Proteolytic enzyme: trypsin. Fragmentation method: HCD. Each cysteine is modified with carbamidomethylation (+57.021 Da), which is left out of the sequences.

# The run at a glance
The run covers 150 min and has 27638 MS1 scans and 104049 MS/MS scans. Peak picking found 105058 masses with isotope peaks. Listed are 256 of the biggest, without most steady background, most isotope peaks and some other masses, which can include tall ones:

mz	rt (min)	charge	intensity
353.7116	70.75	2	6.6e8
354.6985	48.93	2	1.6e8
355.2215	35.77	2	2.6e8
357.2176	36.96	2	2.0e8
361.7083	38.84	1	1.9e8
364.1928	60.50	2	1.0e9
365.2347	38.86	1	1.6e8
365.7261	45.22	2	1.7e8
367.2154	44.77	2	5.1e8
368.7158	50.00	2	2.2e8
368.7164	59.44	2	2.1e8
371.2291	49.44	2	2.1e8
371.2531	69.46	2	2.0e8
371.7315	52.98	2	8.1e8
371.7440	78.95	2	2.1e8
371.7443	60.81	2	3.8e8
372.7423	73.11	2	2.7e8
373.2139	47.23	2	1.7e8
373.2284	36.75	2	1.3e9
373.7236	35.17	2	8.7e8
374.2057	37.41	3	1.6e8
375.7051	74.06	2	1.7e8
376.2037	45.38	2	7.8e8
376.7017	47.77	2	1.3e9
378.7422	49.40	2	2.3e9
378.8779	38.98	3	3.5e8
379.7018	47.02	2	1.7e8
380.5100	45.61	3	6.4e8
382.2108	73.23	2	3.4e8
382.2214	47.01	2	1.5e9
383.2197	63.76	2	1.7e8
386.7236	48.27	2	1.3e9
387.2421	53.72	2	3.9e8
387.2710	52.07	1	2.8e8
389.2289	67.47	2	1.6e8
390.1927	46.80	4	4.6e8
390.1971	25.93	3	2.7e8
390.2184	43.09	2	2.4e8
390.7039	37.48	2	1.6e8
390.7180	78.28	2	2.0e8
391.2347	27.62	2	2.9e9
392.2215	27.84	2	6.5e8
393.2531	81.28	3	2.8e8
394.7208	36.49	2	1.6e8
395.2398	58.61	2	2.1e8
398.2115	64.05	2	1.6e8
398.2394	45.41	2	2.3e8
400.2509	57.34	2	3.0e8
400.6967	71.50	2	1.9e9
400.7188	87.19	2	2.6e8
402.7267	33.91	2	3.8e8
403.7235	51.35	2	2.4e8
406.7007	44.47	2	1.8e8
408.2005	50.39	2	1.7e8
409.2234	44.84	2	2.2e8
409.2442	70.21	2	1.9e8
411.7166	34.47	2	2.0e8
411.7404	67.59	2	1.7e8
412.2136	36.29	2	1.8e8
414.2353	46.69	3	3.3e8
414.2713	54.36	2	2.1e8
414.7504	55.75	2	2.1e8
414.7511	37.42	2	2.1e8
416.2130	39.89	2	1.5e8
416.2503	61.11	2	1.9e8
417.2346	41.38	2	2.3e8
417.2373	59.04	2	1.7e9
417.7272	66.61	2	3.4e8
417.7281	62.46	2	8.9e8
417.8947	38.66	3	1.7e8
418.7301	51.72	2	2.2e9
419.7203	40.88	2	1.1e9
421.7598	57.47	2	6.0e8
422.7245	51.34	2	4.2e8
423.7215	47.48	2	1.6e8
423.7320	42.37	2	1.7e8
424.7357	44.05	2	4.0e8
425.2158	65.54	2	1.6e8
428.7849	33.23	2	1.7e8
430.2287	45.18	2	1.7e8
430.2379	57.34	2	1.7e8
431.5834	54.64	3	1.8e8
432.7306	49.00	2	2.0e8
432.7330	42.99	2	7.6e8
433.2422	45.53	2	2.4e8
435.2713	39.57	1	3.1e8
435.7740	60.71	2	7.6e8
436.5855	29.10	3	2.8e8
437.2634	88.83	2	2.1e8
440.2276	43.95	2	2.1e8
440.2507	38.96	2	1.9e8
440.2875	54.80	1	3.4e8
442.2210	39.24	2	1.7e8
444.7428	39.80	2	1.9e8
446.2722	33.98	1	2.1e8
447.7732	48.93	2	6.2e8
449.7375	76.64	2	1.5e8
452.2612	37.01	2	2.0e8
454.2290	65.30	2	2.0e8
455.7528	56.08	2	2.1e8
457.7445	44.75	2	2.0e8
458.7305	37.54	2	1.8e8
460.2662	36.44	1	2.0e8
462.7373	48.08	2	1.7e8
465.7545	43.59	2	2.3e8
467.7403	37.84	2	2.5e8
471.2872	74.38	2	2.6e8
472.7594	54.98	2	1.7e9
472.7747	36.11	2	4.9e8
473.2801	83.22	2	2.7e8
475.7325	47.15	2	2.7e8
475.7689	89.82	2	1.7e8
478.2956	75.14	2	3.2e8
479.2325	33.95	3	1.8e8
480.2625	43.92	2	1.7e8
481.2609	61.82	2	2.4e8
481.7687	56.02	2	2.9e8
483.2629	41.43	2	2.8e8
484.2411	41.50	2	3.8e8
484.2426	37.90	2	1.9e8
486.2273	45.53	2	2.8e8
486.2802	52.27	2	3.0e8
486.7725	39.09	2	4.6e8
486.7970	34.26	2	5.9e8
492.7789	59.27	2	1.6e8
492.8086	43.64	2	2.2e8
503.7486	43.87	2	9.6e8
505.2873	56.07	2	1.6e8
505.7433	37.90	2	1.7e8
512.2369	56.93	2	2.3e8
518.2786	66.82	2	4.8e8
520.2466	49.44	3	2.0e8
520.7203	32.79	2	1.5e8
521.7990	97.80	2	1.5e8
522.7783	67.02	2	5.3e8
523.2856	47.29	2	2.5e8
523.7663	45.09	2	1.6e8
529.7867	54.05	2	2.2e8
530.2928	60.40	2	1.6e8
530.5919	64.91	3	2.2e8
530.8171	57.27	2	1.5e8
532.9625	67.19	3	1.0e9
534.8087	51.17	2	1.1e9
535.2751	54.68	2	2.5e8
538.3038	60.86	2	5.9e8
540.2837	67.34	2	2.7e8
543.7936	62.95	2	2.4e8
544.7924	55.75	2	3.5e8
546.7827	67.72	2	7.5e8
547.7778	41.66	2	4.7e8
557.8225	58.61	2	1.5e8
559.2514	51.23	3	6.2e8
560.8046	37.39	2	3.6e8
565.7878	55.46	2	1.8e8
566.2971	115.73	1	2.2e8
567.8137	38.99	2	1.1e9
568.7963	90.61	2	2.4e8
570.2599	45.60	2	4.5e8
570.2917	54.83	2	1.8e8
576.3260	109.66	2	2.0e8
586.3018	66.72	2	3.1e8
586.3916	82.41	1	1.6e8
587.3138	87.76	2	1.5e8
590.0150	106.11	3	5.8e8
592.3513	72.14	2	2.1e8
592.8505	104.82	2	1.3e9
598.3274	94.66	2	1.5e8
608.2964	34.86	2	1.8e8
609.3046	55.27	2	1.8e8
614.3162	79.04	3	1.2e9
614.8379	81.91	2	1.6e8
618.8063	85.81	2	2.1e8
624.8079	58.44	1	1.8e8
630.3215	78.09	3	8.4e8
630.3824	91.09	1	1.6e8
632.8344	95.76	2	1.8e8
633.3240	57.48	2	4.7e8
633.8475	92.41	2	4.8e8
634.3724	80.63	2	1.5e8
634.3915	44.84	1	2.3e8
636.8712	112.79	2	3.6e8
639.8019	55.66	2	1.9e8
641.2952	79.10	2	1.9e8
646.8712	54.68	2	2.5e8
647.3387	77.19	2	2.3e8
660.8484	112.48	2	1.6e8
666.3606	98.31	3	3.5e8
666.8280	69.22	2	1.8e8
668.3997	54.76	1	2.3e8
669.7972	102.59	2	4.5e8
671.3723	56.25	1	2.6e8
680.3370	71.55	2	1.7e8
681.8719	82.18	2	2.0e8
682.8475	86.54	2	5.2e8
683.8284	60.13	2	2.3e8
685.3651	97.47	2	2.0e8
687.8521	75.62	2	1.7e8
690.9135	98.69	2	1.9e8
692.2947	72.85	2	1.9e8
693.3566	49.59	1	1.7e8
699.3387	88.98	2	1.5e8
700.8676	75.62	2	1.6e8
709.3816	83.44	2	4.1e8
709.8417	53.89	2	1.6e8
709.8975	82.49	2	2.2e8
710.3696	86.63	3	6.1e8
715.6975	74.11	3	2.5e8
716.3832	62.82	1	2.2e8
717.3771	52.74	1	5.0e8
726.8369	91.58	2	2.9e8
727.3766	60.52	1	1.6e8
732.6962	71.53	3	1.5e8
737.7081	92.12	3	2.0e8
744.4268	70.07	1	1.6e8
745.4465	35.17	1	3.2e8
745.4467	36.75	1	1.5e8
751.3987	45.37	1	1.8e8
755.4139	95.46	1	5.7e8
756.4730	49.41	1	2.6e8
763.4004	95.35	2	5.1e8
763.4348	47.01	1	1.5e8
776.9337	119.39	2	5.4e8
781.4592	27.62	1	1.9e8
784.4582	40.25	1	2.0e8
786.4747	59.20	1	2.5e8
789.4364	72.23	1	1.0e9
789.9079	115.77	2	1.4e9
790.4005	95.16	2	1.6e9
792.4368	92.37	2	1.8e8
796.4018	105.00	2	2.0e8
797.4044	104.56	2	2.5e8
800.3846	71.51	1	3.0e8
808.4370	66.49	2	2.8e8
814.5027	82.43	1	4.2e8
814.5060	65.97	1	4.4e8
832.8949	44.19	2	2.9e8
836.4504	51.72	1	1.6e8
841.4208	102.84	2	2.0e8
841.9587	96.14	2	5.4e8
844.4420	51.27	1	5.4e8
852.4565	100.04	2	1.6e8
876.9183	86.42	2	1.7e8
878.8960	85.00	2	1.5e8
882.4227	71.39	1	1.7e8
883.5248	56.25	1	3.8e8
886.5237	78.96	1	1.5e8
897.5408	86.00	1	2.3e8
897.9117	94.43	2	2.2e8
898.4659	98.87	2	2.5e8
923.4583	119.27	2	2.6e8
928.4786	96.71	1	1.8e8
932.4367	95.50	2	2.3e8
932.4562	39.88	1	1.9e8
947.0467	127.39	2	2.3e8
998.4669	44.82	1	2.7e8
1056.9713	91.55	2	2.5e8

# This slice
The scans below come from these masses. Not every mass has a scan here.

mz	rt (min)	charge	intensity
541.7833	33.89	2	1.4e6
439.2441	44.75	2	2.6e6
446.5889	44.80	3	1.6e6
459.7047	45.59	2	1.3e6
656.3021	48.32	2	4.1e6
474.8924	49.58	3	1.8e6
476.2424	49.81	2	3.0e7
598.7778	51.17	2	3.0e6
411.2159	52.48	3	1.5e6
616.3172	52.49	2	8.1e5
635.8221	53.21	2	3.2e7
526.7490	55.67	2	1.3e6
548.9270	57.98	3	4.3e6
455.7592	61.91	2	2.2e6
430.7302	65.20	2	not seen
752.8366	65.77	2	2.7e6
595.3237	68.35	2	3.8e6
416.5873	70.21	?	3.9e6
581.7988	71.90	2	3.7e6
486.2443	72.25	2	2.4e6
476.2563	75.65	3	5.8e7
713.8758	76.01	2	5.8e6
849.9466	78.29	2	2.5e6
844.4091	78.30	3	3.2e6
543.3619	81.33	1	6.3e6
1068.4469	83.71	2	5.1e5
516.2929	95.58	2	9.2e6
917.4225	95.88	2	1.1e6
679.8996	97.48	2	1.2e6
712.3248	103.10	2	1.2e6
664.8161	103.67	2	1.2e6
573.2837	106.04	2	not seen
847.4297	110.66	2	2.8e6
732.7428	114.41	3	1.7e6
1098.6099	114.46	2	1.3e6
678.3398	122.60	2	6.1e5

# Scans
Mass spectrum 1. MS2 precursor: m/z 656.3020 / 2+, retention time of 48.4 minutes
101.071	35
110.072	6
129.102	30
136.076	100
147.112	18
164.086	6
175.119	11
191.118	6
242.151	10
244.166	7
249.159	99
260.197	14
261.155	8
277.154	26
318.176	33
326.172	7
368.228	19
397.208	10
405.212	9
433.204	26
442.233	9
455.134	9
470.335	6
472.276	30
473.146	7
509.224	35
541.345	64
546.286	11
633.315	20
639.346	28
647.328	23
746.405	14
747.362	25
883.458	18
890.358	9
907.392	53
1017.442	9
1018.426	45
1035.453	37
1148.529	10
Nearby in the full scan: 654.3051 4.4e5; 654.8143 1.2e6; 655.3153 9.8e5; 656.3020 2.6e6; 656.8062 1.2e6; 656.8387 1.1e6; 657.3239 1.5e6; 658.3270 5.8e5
Shortlist:
  YLQCNSLDGNK (confidence 0.99)
Peak annotations: y1 (147.112); y2 (261.155); y3 (318.176); y4 (433.204); y5 (546.286); y6 (633.315); y7 (747.362); y8 (907.392); y9 (1035.453); y10 (1148.529); b2 (277.154); b3 (405.212); y1-H2O (129.102); y8-NH3 (890.358); y9-H2O (1017.442); y9-NH3 (1018.426); y9-H2O 2+ (509.224); a2 (249.159); int(LQ) (242.151); immonium Q (101.071); immonium Y (136.076)

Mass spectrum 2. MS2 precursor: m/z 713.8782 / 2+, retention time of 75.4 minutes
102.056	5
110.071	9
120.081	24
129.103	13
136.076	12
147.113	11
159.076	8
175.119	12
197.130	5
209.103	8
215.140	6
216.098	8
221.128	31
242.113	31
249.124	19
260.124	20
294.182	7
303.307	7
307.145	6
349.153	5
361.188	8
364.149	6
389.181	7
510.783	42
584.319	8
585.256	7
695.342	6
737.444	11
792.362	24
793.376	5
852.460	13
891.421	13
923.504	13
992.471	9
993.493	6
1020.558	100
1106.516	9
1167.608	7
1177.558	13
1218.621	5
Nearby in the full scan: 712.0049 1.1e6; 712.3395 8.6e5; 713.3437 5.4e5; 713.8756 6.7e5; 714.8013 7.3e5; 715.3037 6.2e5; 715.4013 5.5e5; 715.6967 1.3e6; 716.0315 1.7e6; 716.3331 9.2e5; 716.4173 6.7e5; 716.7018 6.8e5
Shortlist:
  SATFPADIQHLAR (confidence 0.99)
Peak annotations: y1 (175.119); y6 (737.444); y7 (852.460); y8 (923.504); y9 (1020.558); y9 2+ (510.783); y10 2+ (584.319); b2 (159.076); b3 (260.124); b3-H2O (242.113); b4-H2O (389.181); int(TF-CO) (221.128); int(TF) (249.124); immonium H (110.071); immonium F (120.081)

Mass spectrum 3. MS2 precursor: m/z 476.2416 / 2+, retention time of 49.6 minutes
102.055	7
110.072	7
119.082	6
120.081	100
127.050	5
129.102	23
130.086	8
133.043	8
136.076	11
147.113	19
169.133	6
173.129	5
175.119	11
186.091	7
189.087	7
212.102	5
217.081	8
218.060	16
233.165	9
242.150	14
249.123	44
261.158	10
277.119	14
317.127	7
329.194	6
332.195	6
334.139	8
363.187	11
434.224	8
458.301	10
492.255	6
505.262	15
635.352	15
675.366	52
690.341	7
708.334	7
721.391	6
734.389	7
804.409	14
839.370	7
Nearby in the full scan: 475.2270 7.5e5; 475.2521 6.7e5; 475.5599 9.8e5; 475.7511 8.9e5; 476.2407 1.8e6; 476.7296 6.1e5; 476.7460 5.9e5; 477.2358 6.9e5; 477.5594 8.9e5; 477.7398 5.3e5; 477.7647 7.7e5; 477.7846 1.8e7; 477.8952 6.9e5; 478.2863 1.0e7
Shortlist:
  FEGLAASEK (confidence 0.99)
Peak annotations: y1 (147.113); y3 (363.187); y4 (434.224); y5 (505.262); y7 (675.366); y8 (804.409); b2 (277.119); b3 (334.139); y1-H2O (129.102); y1-NH3 (130.086); a2 (249.123); int(SE-CO) (189.087); int(SE) (217.081); int(GLA) (242.150); immonium E (102.055); immonium F (120.081)

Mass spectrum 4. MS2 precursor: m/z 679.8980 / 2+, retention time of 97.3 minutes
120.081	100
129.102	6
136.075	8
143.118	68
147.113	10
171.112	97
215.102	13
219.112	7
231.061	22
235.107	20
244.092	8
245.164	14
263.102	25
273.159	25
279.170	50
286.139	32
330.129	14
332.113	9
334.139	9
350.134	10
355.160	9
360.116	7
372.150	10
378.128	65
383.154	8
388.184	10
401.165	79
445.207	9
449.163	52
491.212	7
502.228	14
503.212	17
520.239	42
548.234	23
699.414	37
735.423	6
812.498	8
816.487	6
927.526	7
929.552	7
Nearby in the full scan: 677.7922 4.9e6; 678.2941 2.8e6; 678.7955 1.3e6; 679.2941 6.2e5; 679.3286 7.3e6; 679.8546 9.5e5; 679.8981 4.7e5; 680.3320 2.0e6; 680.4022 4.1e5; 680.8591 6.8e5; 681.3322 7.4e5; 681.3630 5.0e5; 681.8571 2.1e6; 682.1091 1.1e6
Shortlist:
  GLTSALIESQLVK (confidence 0.90)
Peak annotations: y1 (147.113); y7 (816.487); y8 (929.552); b2 (171.112); y1-H2O (129.102); a2 (143.118)

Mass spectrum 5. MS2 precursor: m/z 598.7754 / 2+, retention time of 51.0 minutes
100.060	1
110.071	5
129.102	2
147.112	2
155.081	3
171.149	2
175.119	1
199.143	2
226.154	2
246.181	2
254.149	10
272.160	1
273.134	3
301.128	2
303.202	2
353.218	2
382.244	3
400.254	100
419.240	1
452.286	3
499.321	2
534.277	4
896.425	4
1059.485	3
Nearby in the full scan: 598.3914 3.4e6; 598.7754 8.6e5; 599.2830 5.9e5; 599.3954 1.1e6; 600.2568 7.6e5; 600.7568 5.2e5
Shortlist:
  HYYAQDFPR (confidence 0.90)
Peak annotations: y1 (175.119); y3 (419.240); y7 (896.425); y8 (1059.485); b2 (301.128); a2 (273.134); immonium H (110.071)

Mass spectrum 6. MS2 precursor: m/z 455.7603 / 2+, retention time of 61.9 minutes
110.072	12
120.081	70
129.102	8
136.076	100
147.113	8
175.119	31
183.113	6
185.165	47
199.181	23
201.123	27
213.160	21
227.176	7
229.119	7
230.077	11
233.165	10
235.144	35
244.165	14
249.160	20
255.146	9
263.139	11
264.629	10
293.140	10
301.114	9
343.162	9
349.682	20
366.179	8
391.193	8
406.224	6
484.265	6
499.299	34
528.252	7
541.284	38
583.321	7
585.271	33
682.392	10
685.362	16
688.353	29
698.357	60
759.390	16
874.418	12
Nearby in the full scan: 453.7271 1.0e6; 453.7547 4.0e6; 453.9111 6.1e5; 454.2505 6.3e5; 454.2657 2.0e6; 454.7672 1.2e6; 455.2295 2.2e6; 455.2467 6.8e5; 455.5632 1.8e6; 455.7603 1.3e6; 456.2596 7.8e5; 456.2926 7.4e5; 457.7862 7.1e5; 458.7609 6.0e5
Shortlist:
  VILGHSER (confidence 0.99)
Peak annotations: y1 (175.119); y3 (391.193); y4 (528.252); y4 2+ (264.629); y5 (585.271); y5 2+ (293.140); y6 (698.357); y6 2+ (349.682); y7 2+ (406.224); b2 (213.160); a2 (185.165); immonium H (110.072)

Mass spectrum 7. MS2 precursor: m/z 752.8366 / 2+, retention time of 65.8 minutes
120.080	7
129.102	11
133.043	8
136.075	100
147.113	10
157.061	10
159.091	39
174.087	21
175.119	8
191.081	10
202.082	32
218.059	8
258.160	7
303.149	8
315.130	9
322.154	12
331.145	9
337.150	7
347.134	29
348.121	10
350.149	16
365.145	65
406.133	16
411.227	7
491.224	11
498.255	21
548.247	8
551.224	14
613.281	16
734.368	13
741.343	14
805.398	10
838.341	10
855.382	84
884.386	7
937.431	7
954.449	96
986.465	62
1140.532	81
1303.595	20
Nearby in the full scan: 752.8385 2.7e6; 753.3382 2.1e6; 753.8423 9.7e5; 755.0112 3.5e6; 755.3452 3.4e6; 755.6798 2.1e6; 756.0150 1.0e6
Shortlist:
  NSYWVNQDSTYK (confidence 0.99)
Peak annotations: y1 (147.113); y3 (411.227); y4 (498.255); y5 (613.281); y6 (741.343); y7 (855.382); y8 (954.449); y9 (1140.532); y10 (1303.595); b2 (202.082); b3 (365.145); b4 (551.224); y1-H2O (129.102); y8-NH3 (937.431); b3-H2O (347.134); b3-NH3 (348.121); a2 (174.087); a3 (337.150); int(YW-CO) (322.154); int(YW) (350.149); immonium Y (136.075); immonium W (159.091)

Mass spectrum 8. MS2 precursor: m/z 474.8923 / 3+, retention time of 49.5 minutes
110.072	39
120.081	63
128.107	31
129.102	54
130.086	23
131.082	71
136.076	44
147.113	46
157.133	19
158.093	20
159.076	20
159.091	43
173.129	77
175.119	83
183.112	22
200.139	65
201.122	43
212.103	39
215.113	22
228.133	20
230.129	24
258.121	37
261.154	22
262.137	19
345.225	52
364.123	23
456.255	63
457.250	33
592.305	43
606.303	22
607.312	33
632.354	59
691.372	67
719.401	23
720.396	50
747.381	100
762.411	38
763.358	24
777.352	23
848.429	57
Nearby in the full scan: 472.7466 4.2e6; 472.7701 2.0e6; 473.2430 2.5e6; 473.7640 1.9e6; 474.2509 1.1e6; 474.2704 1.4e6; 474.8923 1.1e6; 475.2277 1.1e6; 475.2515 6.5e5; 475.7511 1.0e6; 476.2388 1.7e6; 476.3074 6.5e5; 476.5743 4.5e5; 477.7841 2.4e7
Shortlist:
  SAPNYLDTYHNK (confidence 0.60)
  something else (confidence 0.40)
Peak annotations: y1 (147.113); y2 (261.154); y2 2+ (131.082); y6 (777.352); b2 (159.076); y1-H2O (129.102); y1-NH3 (130.086); a3 (228.133); immonium H (110.072); immonium Y (136.076)

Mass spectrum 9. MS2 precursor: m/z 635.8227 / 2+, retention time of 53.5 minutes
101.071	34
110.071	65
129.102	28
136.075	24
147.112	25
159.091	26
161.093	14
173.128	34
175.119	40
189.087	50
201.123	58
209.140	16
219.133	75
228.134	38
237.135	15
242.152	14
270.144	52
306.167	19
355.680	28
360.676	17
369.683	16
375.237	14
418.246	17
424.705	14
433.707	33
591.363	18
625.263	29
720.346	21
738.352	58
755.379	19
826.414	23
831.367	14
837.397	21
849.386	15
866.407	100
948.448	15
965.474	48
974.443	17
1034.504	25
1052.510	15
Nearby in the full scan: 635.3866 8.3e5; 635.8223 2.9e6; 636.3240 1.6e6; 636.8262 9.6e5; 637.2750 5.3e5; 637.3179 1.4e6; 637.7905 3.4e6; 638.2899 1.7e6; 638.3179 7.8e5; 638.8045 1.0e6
Shortlist:
  GAGHSNTLQVSTV (confidence 0.85)
  something else (confidence 0.15)
Peak annotations: y2 (219.133); y3 (306.167); b7 (625.263); b8 (738.352); b8 2+ (369.683); b9 (866.407); b9 2+ (433.707); b10 (965.474); b11 (1052.510); y2-H2O (201.123); b8-H2O (720.346); b8-H2O 2+ (360.676); b9-NH3 (849.386); b9-H2O 2+ (424.705); b10-NH3 (948.448); b11-H2O (1034.504); a2 (101.071); int(ST-CO) (161.093); int(ST) (189.087); int(QV) (228.134); immonium H (110.071)

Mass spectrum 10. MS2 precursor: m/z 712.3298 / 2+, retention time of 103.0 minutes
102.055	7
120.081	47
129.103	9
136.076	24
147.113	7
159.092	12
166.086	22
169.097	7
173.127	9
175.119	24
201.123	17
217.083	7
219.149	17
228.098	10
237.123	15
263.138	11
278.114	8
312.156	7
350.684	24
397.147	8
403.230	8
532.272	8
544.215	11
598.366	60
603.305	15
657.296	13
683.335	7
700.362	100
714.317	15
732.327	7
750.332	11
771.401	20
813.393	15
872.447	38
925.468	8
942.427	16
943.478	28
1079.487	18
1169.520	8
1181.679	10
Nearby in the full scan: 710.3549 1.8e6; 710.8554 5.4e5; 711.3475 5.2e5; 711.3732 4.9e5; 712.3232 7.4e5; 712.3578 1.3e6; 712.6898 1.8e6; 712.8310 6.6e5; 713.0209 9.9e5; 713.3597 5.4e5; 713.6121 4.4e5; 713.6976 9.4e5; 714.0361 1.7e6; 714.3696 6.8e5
Shortlist:
  DSGHFLGVETGSAF (confidence 0.99)
Peak annotations: y1 (166.086); y2 (237.123); b4 (397.147); b5 (544.215); b6 (657.296); b7 (714.317); b8 (813.393); b9 (942.427); b12-H2O (1169.520); immonium E (102.055); immonium F (120.081)

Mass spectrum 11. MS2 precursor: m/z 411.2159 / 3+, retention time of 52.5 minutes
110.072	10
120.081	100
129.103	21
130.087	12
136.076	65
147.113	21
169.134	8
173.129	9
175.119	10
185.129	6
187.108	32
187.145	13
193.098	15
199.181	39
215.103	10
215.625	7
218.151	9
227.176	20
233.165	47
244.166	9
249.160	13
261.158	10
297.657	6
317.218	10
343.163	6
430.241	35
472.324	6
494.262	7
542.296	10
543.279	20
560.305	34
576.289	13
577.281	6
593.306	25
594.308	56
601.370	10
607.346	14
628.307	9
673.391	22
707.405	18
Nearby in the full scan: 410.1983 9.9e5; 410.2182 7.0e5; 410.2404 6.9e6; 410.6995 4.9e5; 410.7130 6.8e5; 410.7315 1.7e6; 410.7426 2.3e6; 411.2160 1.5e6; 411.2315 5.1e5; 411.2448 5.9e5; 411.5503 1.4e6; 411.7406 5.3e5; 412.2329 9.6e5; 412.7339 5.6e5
Shortlist:
  LYDVIHTENK (confidence 0.90)
Peak annotations: y1 (147.113); y2 (261.158); y5 (628.307); y1-H2O (129.103); y1-NH3 (130.087); a2 (249.160); immonium H (110.072); immonium Y (136.076)

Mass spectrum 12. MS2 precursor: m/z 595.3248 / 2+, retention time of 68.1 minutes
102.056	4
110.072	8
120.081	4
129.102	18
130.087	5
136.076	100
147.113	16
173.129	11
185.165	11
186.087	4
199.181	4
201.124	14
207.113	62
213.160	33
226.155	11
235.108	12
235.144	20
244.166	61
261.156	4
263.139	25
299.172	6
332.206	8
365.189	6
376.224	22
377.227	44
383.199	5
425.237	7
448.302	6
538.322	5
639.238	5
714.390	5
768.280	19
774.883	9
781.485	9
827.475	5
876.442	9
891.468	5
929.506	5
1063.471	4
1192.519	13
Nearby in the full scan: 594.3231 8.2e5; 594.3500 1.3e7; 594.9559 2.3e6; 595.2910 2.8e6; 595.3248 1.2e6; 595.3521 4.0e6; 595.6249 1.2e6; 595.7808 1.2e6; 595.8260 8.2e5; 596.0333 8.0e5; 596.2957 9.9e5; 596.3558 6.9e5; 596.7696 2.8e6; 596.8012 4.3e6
Shortlist:
  LSISSDNLVNK (confidence 0.85)
  something else (confidence 0.15)
Peak annotations: y1 (147.113); y2 (261.156); y8 (876.442); b2 (201.124); y1-H2O (129.102); y1-NH3 (130.087); a2 (173.129)

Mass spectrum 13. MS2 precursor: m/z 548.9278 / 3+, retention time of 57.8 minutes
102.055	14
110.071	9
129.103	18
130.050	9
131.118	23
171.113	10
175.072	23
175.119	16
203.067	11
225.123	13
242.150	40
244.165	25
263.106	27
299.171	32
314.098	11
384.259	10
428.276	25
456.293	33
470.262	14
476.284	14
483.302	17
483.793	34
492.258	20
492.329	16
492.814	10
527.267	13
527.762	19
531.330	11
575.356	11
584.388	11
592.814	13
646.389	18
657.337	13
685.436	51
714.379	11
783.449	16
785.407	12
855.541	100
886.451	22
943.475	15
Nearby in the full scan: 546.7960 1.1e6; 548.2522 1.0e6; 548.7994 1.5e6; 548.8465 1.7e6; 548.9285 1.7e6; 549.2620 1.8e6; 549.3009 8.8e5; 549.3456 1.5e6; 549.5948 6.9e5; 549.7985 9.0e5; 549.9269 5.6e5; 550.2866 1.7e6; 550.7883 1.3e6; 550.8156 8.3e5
Shortlist:
  DSEEIQCHAVSTLR (confidence 0.99)
Peak annotations: y1 (175.119); y4 (476.284); y5 (575.356); y6 (646.389); y7 (783.449); y8 (943.475); y10 2+ (592.814); y11 2+ (657.337); b2 (203.067); y9-H2O 2+ (527.267); y9-NH3 2+ (527.762); b3-H2O (314.098); a2 (175.072); immonium E (102.055); immonium H (110.071)

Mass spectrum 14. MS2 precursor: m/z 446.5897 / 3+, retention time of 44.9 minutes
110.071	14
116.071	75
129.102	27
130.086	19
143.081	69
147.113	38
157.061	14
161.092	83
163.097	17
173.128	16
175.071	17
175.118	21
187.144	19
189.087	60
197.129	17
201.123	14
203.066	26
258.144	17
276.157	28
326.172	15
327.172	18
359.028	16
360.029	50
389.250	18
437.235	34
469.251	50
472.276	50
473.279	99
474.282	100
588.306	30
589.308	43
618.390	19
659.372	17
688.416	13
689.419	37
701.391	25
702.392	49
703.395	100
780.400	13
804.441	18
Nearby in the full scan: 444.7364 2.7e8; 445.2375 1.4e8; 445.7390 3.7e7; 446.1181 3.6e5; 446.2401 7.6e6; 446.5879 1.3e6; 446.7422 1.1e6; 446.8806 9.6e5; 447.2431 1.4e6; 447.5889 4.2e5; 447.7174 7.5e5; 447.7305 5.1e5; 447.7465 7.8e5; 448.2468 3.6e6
Shortlist:
  RPSQPLNTLSPK (confidence 0.90)
Peak annotations: y1 (147.113); y6 (659.372); b4 (469.251); y1-H2O (129.102); y1-NH3 (130.086)

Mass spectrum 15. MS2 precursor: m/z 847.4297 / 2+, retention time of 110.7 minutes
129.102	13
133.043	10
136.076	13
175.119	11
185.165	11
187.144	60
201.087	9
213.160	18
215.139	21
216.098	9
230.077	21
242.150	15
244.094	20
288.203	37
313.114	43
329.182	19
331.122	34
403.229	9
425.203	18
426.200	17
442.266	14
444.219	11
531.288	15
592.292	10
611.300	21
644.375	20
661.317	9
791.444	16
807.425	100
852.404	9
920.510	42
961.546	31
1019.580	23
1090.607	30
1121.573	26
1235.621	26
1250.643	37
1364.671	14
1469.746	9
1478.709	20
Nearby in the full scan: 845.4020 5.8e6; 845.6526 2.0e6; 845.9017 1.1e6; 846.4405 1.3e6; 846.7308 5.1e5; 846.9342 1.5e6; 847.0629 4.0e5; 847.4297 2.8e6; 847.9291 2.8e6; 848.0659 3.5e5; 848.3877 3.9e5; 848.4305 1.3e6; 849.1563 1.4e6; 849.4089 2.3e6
Shortlist:
  DNTLCAVIPVSVYDK (confidence 0.99)
Peak annotations: y3 (425.203); y5 (611.300); y7 (807.425); y8 (920.510); y9 (1019.580); y10 (1090.607); y11 (1250.643); b2 (230.077); b3 (331.122); y1-H2O (129.102); b3-H2O (313.114); b4-H2O (426.200); int(VI-CO) (185.165); int(TL-CO) (187.144); int(VI) (213.160); int(TL) (215.139); int(NT) (216.098); int(NTL) (329.182); int(PVSVYD) (661.317); immonium C(cam) (133.043); immonium Y (136.076)

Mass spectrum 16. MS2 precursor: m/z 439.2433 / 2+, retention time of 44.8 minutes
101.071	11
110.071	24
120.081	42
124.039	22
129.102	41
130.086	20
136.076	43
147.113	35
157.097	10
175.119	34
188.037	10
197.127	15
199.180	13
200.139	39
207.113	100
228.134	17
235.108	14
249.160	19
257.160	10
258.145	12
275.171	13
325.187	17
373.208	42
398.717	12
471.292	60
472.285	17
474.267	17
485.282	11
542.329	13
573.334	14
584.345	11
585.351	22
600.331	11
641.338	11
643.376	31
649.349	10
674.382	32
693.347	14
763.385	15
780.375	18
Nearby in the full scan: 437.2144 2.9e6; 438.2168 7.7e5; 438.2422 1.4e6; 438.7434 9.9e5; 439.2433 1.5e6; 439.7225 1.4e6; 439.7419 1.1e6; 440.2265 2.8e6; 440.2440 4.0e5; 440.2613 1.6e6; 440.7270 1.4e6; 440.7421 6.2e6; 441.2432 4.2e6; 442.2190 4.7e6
Shortlist:
  SFTAPVQK (confidence 0.90)
Peak annotations: y1 (147.113); y2 (275.171); y4 (471.292); y5 (542.329); y6 (643.376); b2 (235.108); y1-H2O (129.102); y1-NH3 (130.086); y2-H2O (257.160); y2-NH3 (258.145); a2 (207.113); int(PVQ) (325.187); immonium Q (101.071); immonium F (120.081)

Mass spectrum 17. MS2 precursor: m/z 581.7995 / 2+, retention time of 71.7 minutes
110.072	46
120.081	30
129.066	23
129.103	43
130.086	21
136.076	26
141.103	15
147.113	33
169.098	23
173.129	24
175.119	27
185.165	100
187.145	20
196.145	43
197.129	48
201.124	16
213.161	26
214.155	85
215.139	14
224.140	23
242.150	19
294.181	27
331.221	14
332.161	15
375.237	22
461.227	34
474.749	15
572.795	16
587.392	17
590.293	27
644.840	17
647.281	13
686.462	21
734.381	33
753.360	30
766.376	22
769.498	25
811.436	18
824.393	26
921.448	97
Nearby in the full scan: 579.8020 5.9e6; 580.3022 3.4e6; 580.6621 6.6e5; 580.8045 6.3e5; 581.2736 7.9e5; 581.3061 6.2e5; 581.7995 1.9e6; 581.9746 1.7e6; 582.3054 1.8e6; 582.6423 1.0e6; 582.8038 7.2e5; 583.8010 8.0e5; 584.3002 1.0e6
Shortlist:
  QLPAYWEQK (confidence 0.99)
Peak annotations: y1 (147.113); y4 (590.293); y5 (753.360); y6 (824.393); y7 (921.448); y7 2+ (461.227); b2 (242.150); y1-H2O (129.103); y1-NH3 (130.086); b2-H2O (224.140); a2 (214.155); p-H2O 2+ (572.795); int(PAY) (332.161); int(PAYWE) (647.281); immonium Y (136.076)

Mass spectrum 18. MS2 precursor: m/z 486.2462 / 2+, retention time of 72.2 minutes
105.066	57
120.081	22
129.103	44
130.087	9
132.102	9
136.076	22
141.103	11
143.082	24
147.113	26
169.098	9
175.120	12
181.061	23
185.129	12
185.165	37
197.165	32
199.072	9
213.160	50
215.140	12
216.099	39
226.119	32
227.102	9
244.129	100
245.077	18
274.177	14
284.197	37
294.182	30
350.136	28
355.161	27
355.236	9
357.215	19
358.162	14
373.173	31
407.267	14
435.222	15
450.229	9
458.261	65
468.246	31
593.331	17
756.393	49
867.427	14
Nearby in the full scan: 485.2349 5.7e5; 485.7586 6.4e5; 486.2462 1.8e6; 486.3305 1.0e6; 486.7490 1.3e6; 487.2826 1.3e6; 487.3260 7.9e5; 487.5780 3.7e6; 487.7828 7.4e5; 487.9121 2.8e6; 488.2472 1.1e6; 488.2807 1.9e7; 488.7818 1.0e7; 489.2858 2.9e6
Shortlist:
  SQYADIFK (confidence 0.99)
Peak annotations: y1 (147.113); y2 (294.182); y3 (407.267); y5 (593.331); y6 (756.393); b2 (216.099); y1-H2O (129.103); y1-NH3 (130.087); y7-NH3 (867.427); b2-NH3 (199.072); int(YAD) (350.136); immonium F (120.081); immonium Y (136.076)

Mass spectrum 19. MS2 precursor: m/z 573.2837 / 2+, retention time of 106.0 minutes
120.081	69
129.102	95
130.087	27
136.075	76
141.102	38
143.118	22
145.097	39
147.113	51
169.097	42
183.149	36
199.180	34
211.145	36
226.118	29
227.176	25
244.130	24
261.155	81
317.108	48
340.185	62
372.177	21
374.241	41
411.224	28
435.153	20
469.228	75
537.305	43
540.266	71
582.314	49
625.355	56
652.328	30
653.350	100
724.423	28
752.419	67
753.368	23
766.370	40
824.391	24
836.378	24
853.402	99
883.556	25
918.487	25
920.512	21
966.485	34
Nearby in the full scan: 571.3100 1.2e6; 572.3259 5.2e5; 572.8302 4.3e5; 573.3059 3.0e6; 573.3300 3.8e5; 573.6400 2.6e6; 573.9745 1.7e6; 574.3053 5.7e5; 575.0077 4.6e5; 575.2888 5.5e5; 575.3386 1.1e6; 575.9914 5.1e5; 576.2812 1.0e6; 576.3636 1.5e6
Against scan 17, the neutral mass is about 17.03 Da lighter. Shared peaks include scan 17's y1, y5 and y6.
Shortlist:
  [Gln->pyro-Glu]-QLPAYWEQK (confidence 0.90)
Peak annotations: y1 (147.113); y5 (753.368); y6 (824.391); y1-H2O (129.102); y1-NH3 (130.087); b7-H2O (853.402); immonium Y (136.075)

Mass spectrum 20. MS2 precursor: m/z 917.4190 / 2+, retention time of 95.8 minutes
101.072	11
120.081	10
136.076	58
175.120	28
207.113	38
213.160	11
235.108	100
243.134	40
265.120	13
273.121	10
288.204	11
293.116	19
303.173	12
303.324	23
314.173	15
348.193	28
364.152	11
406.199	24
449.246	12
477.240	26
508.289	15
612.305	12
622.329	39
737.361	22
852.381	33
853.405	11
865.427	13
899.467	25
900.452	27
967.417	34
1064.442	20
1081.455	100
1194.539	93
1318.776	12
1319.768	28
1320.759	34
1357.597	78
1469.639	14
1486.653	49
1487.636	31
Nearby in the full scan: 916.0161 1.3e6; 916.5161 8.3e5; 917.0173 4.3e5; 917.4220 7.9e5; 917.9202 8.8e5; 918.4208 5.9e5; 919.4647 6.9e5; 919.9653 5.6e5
Shortlist:
  YAIEYLNDDDNGYIR (confidence 0.99)
Peak annotations: y1 (175.120); y2 (288.204); y4 (508.289); y5 (622.329); y6 (737.361); y7 (852.381); y8 (967.417); y9 (1081.455); y10 (1194.539); y11 (1357.597); y12 (1486.653); b2 (235.108); b3 (348.193); b4 (477.240); y9-NH3 (1064.442); y12-NH3 (1469.639); a2 (207.113); int(IE) (243.134); int(EY-CO) (265.120); int(EY) (293.116); int(AIE) (314.173); int(IEY) (406.199); immonium Y (136.076)

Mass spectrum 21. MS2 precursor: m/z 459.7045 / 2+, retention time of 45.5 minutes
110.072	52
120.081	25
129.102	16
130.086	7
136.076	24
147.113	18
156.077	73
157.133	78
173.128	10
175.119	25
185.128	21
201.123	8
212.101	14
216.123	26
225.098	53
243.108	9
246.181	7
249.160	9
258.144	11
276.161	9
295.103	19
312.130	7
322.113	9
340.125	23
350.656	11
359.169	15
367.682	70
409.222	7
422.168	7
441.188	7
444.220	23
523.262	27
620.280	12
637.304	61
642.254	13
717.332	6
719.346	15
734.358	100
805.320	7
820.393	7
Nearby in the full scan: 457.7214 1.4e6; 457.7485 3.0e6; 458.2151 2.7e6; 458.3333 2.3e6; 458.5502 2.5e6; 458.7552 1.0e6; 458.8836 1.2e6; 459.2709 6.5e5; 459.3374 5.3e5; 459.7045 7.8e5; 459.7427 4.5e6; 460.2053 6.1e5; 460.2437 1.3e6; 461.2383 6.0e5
Shortlist:
  IYGYCDK (confidence 0.80)
  something else (confidence 0.20)
Peak annotations: y1 (147.113); y3 (422.168); y5 (642.254); y6 (805.320); y1-H2O (129.102); y1-NH3 (130.086); a2 (249.160); immonium Y (136.076)

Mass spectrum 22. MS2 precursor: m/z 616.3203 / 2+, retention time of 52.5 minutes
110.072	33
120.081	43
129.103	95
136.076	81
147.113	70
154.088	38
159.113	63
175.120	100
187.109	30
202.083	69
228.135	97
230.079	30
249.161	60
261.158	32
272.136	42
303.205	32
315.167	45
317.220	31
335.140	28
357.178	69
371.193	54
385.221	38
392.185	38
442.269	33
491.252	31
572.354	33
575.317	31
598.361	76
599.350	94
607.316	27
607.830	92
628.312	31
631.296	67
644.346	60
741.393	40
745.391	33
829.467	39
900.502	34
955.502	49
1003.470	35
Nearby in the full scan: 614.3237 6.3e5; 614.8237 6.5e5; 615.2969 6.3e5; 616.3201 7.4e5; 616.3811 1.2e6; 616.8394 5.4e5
The same neutral mass as scan 11, in a different charge state and at about the same time. Shared peaks include that scan's y1, y2 and y5.
Shortlist:
  LYDVIHTENK (confidence 0.99)
Peak annotations: y1 (147.113); y2 (261.158); y5 (628.312); y6 2+ (371.193); y8 (955.502); b3 (392.185); b4 (491.252); b6 (741.393); y1-H2O (129.103); a2 (249.161); p-H2O 2+ (607.316); immonium H (110.072); immonium Y (136.076)

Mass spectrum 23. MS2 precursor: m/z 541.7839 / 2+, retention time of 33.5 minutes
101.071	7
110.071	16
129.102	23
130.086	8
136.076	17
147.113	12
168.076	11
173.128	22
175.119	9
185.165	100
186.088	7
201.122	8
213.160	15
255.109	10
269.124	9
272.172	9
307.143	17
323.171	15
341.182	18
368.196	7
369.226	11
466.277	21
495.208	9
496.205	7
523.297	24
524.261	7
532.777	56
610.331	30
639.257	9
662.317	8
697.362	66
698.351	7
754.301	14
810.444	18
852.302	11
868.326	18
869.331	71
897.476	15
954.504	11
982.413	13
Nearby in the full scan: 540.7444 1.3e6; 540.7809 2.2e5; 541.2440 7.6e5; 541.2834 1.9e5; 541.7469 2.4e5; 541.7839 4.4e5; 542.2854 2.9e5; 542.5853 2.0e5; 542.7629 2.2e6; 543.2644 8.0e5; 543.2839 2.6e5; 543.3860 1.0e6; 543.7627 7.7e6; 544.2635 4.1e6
Shortlist:
  QGSISSGPPPR (confidence 0.99)
Peak annotations: y1 (175.119); y2 (272.172); y3 (369.226); y4 (466.277); y5 (523.297); y6 (610.331); y7 (697.362); y8 (810.444); y9 (897.476); y10 (954.504); b2 (186.088); b2-H2O (168.076); b3-H2O (255.109); b4-H2O (368.196); a1 (101.071); p-H2O 2+ (532.777); int(SI-CO) (173.128); int(SI) (201.122)

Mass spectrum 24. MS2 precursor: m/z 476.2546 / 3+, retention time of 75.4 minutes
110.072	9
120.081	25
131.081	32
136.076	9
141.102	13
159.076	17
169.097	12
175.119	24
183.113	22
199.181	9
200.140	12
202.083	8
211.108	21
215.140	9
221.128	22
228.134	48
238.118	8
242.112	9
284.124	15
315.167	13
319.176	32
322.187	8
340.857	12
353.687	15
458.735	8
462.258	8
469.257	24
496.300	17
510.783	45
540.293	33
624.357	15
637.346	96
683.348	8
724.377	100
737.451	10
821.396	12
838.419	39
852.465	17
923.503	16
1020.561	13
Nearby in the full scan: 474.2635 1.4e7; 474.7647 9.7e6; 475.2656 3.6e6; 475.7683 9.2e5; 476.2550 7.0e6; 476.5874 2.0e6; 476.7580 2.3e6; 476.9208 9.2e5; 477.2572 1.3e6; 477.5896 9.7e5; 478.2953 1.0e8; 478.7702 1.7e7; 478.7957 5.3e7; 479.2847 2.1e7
Same neutral mass as scan 2, at another charge and at about the same time. Shared peaks include that scan's b2, y1, y6, y7, y8, y9 and y9 2+.
Shortlist:
  SATFPADIQHLAR (confidence 0.99)
Peak annotations: y1 (175.119); y4 (496.300); y5 (624.357); y6 (737.451); y7 (852.465); y8 (923.503); y8 2+ (462.258); y9 (1020.561); y9 2+ (510.783); b2 (159.076); b3-H2O (242.112); a2 (131.081); int(PAD) (284.124); int(HLA) (322.187); immonium H (110.072); immonium F (120.081)

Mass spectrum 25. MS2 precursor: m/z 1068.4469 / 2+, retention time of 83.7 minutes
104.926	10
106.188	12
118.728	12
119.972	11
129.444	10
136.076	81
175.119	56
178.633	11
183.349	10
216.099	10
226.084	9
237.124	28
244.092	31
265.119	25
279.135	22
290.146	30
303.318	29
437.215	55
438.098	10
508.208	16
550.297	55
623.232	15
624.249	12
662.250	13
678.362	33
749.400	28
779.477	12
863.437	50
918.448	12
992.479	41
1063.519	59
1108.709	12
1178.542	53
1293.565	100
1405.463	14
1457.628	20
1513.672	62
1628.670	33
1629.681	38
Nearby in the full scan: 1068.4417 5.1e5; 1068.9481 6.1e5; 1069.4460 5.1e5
Shortlist:
  YTNEDGYDDAENAQLFDR (confidence 0.99)
Peak annotations: y1 (175.119); y2 (290.146); y3 (437.215); y4 (550.297); y5 (678.362); y6 (749.400); y7 (863.437); y8 (992.479); y9 (1063.519); y10 (1178.542); y11 (1293.565); y13 (1513.672); y14 (1628.670); b2 (265.119); b4 (508.208); b5 (623.232); b6-H2O (662.250); a2 (237.124); int(TN) (216.099); int(NE-H2O) (226.084); int(NE) (244.092); immonium Y (136.076); y14 iso1 (1629.681)

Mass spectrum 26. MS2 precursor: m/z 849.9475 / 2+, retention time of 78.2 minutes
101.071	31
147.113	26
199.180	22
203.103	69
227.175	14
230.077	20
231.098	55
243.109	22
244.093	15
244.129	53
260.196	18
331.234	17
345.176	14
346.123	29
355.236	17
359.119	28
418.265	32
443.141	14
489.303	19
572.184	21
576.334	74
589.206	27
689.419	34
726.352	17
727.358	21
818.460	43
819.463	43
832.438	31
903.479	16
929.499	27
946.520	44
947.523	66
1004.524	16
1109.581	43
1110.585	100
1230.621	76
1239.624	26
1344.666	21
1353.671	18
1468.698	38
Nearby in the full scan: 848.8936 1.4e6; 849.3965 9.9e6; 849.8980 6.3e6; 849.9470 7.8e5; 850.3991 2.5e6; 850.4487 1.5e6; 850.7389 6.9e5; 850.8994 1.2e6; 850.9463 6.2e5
Shortlist:
  LLQNPETASQIDIEK (confidence 0.98)
Peak annotations: y1 (147.113); y7 (832.438); y8 (903.479); y9 (1004.524); y11 (1230.621); y12 (1344.666); b2 (227.175); b3 (355.236); a2 (199.180); immonium Q (101.071)

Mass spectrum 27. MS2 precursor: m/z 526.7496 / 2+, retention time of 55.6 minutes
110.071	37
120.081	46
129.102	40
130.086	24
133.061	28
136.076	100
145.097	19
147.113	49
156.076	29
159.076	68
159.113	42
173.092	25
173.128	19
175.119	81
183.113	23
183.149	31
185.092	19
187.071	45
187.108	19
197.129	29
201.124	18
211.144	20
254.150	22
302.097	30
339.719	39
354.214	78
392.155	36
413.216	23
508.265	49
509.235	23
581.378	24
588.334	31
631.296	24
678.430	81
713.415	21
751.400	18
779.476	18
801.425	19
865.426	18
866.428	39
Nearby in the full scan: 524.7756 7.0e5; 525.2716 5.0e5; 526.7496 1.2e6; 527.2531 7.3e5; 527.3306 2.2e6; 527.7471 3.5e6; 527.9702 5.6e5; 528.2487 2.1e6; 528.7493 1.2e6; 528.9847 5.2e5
Shortlist:
  DADYAGAIEK (confidence 0.80)
  something else (confidence 0.20)
Peak annotations: y1 (147.113); y6 (588.334); y7 (751.400); y8 (866.428); b2 (187.071); b3 (302.097); y1-H2O (129.102); y1-NH3 (130.086); a2 (159.076); immonium Y (136.076)

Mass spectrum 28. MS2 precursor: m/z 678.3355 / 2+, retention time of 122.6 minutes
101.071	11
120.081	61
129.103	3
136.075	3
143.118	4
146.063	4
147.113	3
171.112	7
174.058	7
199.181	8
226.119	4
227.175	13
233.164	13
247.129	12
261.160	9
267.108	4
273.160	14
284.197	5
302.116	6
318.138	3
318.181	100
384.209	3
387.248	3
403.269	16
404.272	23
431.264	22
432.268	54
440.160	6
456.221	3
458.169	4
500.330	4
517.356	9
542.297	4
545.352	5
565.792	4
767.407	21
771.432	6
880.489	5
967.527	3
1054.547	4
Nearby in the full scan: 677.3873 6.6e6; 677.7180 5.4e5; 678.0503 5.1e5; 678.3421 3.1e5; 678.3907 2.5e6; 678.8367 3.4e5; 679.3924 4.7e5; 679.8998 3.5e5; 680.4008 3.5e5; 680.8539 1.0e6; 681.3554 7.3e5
Shortlist:
  [Acetyl]-MQSSLPQFTFK (confidence 0.99)
Peak annotations: y1 (147.113); y4 (542.297); y6 (767.407); y6 2+ (384.209); y7 (880.489); y8 (967.527); y9 (1054.547); b1 (174.058); b2 (302.116); y1-H2O (129.103); b4-H2O (458.169); a1 (146.063); immonium Q (101.071); immonium F (120.081)

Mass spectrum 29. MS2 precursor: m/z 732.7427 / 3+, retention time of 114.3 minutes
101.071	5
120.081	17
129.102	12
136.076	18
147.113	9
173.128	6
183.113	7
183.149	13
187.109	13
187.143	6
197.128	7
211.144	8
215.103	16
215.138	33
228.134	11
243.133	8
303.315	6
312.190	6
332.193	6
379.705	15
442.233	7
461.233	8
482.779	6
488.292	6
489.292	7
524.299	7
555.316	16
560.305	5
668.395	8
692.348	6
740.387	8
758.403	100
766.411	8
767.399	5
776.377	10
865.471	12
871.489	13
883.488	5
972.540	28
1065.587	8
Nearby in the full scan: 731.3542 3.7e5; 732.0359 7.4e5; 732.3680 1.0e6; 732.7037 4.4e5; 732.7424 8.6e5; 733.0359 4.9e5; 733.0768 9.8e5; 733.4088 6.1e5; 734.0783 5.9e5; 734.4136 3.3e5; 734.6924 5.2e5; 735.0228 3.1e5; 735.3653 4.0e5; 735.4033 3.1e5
Shortlist:
  EIPITTAALGGTVTIPTVEGQK (confidence 0.90)
Peak annotations: y1 (147.113); y3 (332.193); y4 (461.233); y5 (560.305); y7 (758.403); y7 2+ (379.705); y8 (871.489); y9 (972.540); b2 (243.133); y1-H2O (129.102); y7-H2O (740.387); a2 (215.138); a3 (312.190); int(IP-CO) (183.149); int(IP) (211.144); int(LGG) (228.134); int(PITTAA) (555.316); immonium Q (101.071)

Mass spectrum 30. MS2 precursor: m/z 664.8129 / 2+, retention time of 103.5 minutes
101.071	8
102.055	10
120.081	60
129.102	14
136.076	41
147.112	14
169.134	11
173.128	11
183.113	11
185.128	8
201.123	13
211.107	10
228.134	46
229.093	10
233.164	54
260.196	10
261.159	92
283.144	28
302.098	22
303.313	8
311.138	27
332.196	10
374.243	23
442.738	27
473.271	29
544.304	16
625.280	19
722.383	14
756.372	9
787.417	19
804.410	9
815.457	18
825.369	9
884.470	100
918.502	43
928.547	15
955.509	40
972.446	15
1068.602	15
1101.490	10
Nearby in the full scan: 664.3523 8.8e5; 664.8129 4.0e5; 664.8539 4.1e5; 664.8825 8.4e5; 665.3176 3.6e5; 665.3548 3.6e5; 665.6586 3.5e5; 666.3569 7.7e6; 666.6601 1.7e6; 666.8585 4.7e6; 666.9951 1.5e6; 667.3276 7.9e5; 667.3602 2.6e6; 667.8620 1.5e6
Shortlist:
  LNEFTDEWFK (confidence 0.90)
Peak annotations: y1 (147.112); y6 (825.369); y7 (972.446); y8 (1101.490); b2 (228.134); y1-H2O (129.102); b2-NH3 (211.107); immonium E (102.055); immonium F (120.081)

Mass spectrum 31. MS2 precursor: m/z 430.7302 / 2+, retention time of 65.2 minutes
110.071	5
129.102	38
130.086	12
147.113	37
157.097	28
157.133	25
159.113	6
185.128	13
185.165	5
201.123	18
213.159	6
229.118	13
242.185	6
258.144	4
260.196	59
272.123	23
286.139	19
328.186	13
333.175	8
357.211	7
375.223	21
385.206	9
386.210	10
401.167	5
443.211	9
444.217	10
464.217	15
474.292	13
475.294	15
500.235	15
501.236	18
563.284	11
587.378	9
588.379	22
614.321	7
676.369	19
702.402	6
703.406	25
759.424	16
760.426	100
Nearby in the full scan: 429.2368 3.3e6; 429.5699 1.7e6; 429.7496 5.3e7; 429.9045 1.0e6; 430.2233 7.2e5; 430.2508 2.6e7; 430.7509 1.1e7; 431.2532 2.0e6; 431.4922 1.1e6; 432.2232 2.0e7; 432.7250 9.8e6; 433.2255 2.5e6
Shortlist:
  LSGMPDLK (confidence 0.70)
  something else (confidence 0.30)
Peak annotations: y1 (147.113); y2 (260.196); y3 (375.223); b2 (201.123); b3 (258.144); y1-H2O (129.102); y1-NH3 (130.086); y2-H2O (242.185); y3-H2O (357.211)

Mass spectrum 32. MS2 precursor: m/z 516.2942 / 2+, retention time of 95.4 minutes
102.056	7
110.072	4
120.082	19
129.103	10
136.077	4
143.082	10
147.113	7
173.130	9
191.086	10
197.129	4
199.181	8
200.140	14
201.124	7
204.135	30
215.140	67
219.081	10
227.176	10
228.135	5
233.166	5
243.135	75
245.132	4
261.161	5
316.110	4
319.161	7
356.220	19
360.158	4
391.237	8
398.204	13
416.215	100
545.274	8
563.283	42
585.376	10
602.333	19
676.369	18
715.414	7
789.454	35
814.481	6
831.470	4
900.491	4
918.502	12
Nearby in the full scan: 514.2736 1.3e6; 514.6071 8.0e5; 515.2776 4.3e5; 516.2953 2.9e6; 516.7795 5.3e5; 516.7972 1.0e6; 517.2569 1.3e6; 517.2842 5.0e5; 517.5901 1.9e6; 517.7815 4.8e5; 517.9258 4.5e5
Shortlist:
  IELLFPDGK (confidence 0.99)
Peak annotations: y1 (147.113); y2 (204.135); y3 (319.161); y4 (416.215); y5 (563.283); y6 (676.369); y7 (789.454); y8 (918.502); b2 (243.135); b3 (356.220); y1-H2O (129.103); y4-H2O (398.204); y5-H2O (545.274); y8-H2O (900.491); a2 (215.140); int(LL-CO) (199.181); int(LL) (227.176); int(LF-CO) (233.166); int(FP) (245.132); int(LF) (261.161); int(FPD) (360.158); immonium E (102.056); immonium F (120.082)
Probably mixed in: SMVIPNPFK [z=2] - b2 (219.081); y3 (391.237); y5 (602.333); y6 (715.414); y7 (814.481)

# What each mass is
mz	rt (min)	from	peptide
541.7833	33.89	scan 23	QGSISSGPPPR
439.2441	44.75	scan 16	SFTAPVQK
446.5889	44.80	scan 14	RPSQPLNTLSPK
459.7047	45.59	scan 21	IYGYCDK (uncertain)
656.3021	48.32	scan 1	YLQCNSLDGNK
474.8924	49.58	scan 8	SAPNYLDTYHNK (uncertain)
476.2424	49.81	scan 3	FEGLAASEK
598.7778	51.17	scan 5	HYYAQDFPR
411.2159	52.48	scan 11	LYDVIHTENK
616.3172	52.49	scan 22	LYDVIHTENK
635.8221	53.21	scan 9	GAGHSNTLQVSTV
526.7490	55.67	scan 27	DADYAGAIEK (uncertain)
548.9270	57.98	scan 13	DSEEIQCHAVSTLR
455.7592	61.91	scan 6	VILGHSER
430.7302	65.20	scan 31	LSGMPDLK (uncertain)
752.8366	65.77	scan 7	NSYWVNQDSTYK
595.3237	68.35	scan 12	LSISSDNLVNK
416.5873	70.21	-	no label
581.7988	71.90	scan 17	QLPAYWEQK
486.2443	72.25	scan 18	SQYADIFK
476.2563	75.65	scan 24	SATFPADIQHLAR
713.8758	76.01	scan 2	SATFPADIQHLAR
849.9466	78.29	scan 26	LLQNPETASQIDIEK
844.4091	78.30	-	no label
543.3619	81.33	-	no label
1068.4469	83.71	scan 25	YTNEDGYDDAENAQLFDR
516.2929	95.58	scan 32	IELLFPDGK
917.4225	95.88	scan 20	YAIEYLNDDDNGYIR
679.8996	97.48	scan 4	GLTSALIESQLVK
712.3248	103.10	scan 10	DSGHFLGVETGSAF
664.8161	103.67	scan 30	LNEFTDEWFK
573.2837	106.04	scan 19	[Gln->pyro-Glu]-QLPAYWEQK
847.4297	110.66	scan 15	DNTLCAVIPVSVYDK
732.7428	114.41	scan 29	EIPITTAALGGTVTIPTVEGQK
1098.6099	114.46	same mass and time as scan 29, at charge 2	EIPITTAALGGTVTIPTVEGQK
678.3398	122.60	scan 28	[Acetyl]-MQSSLPQFTFK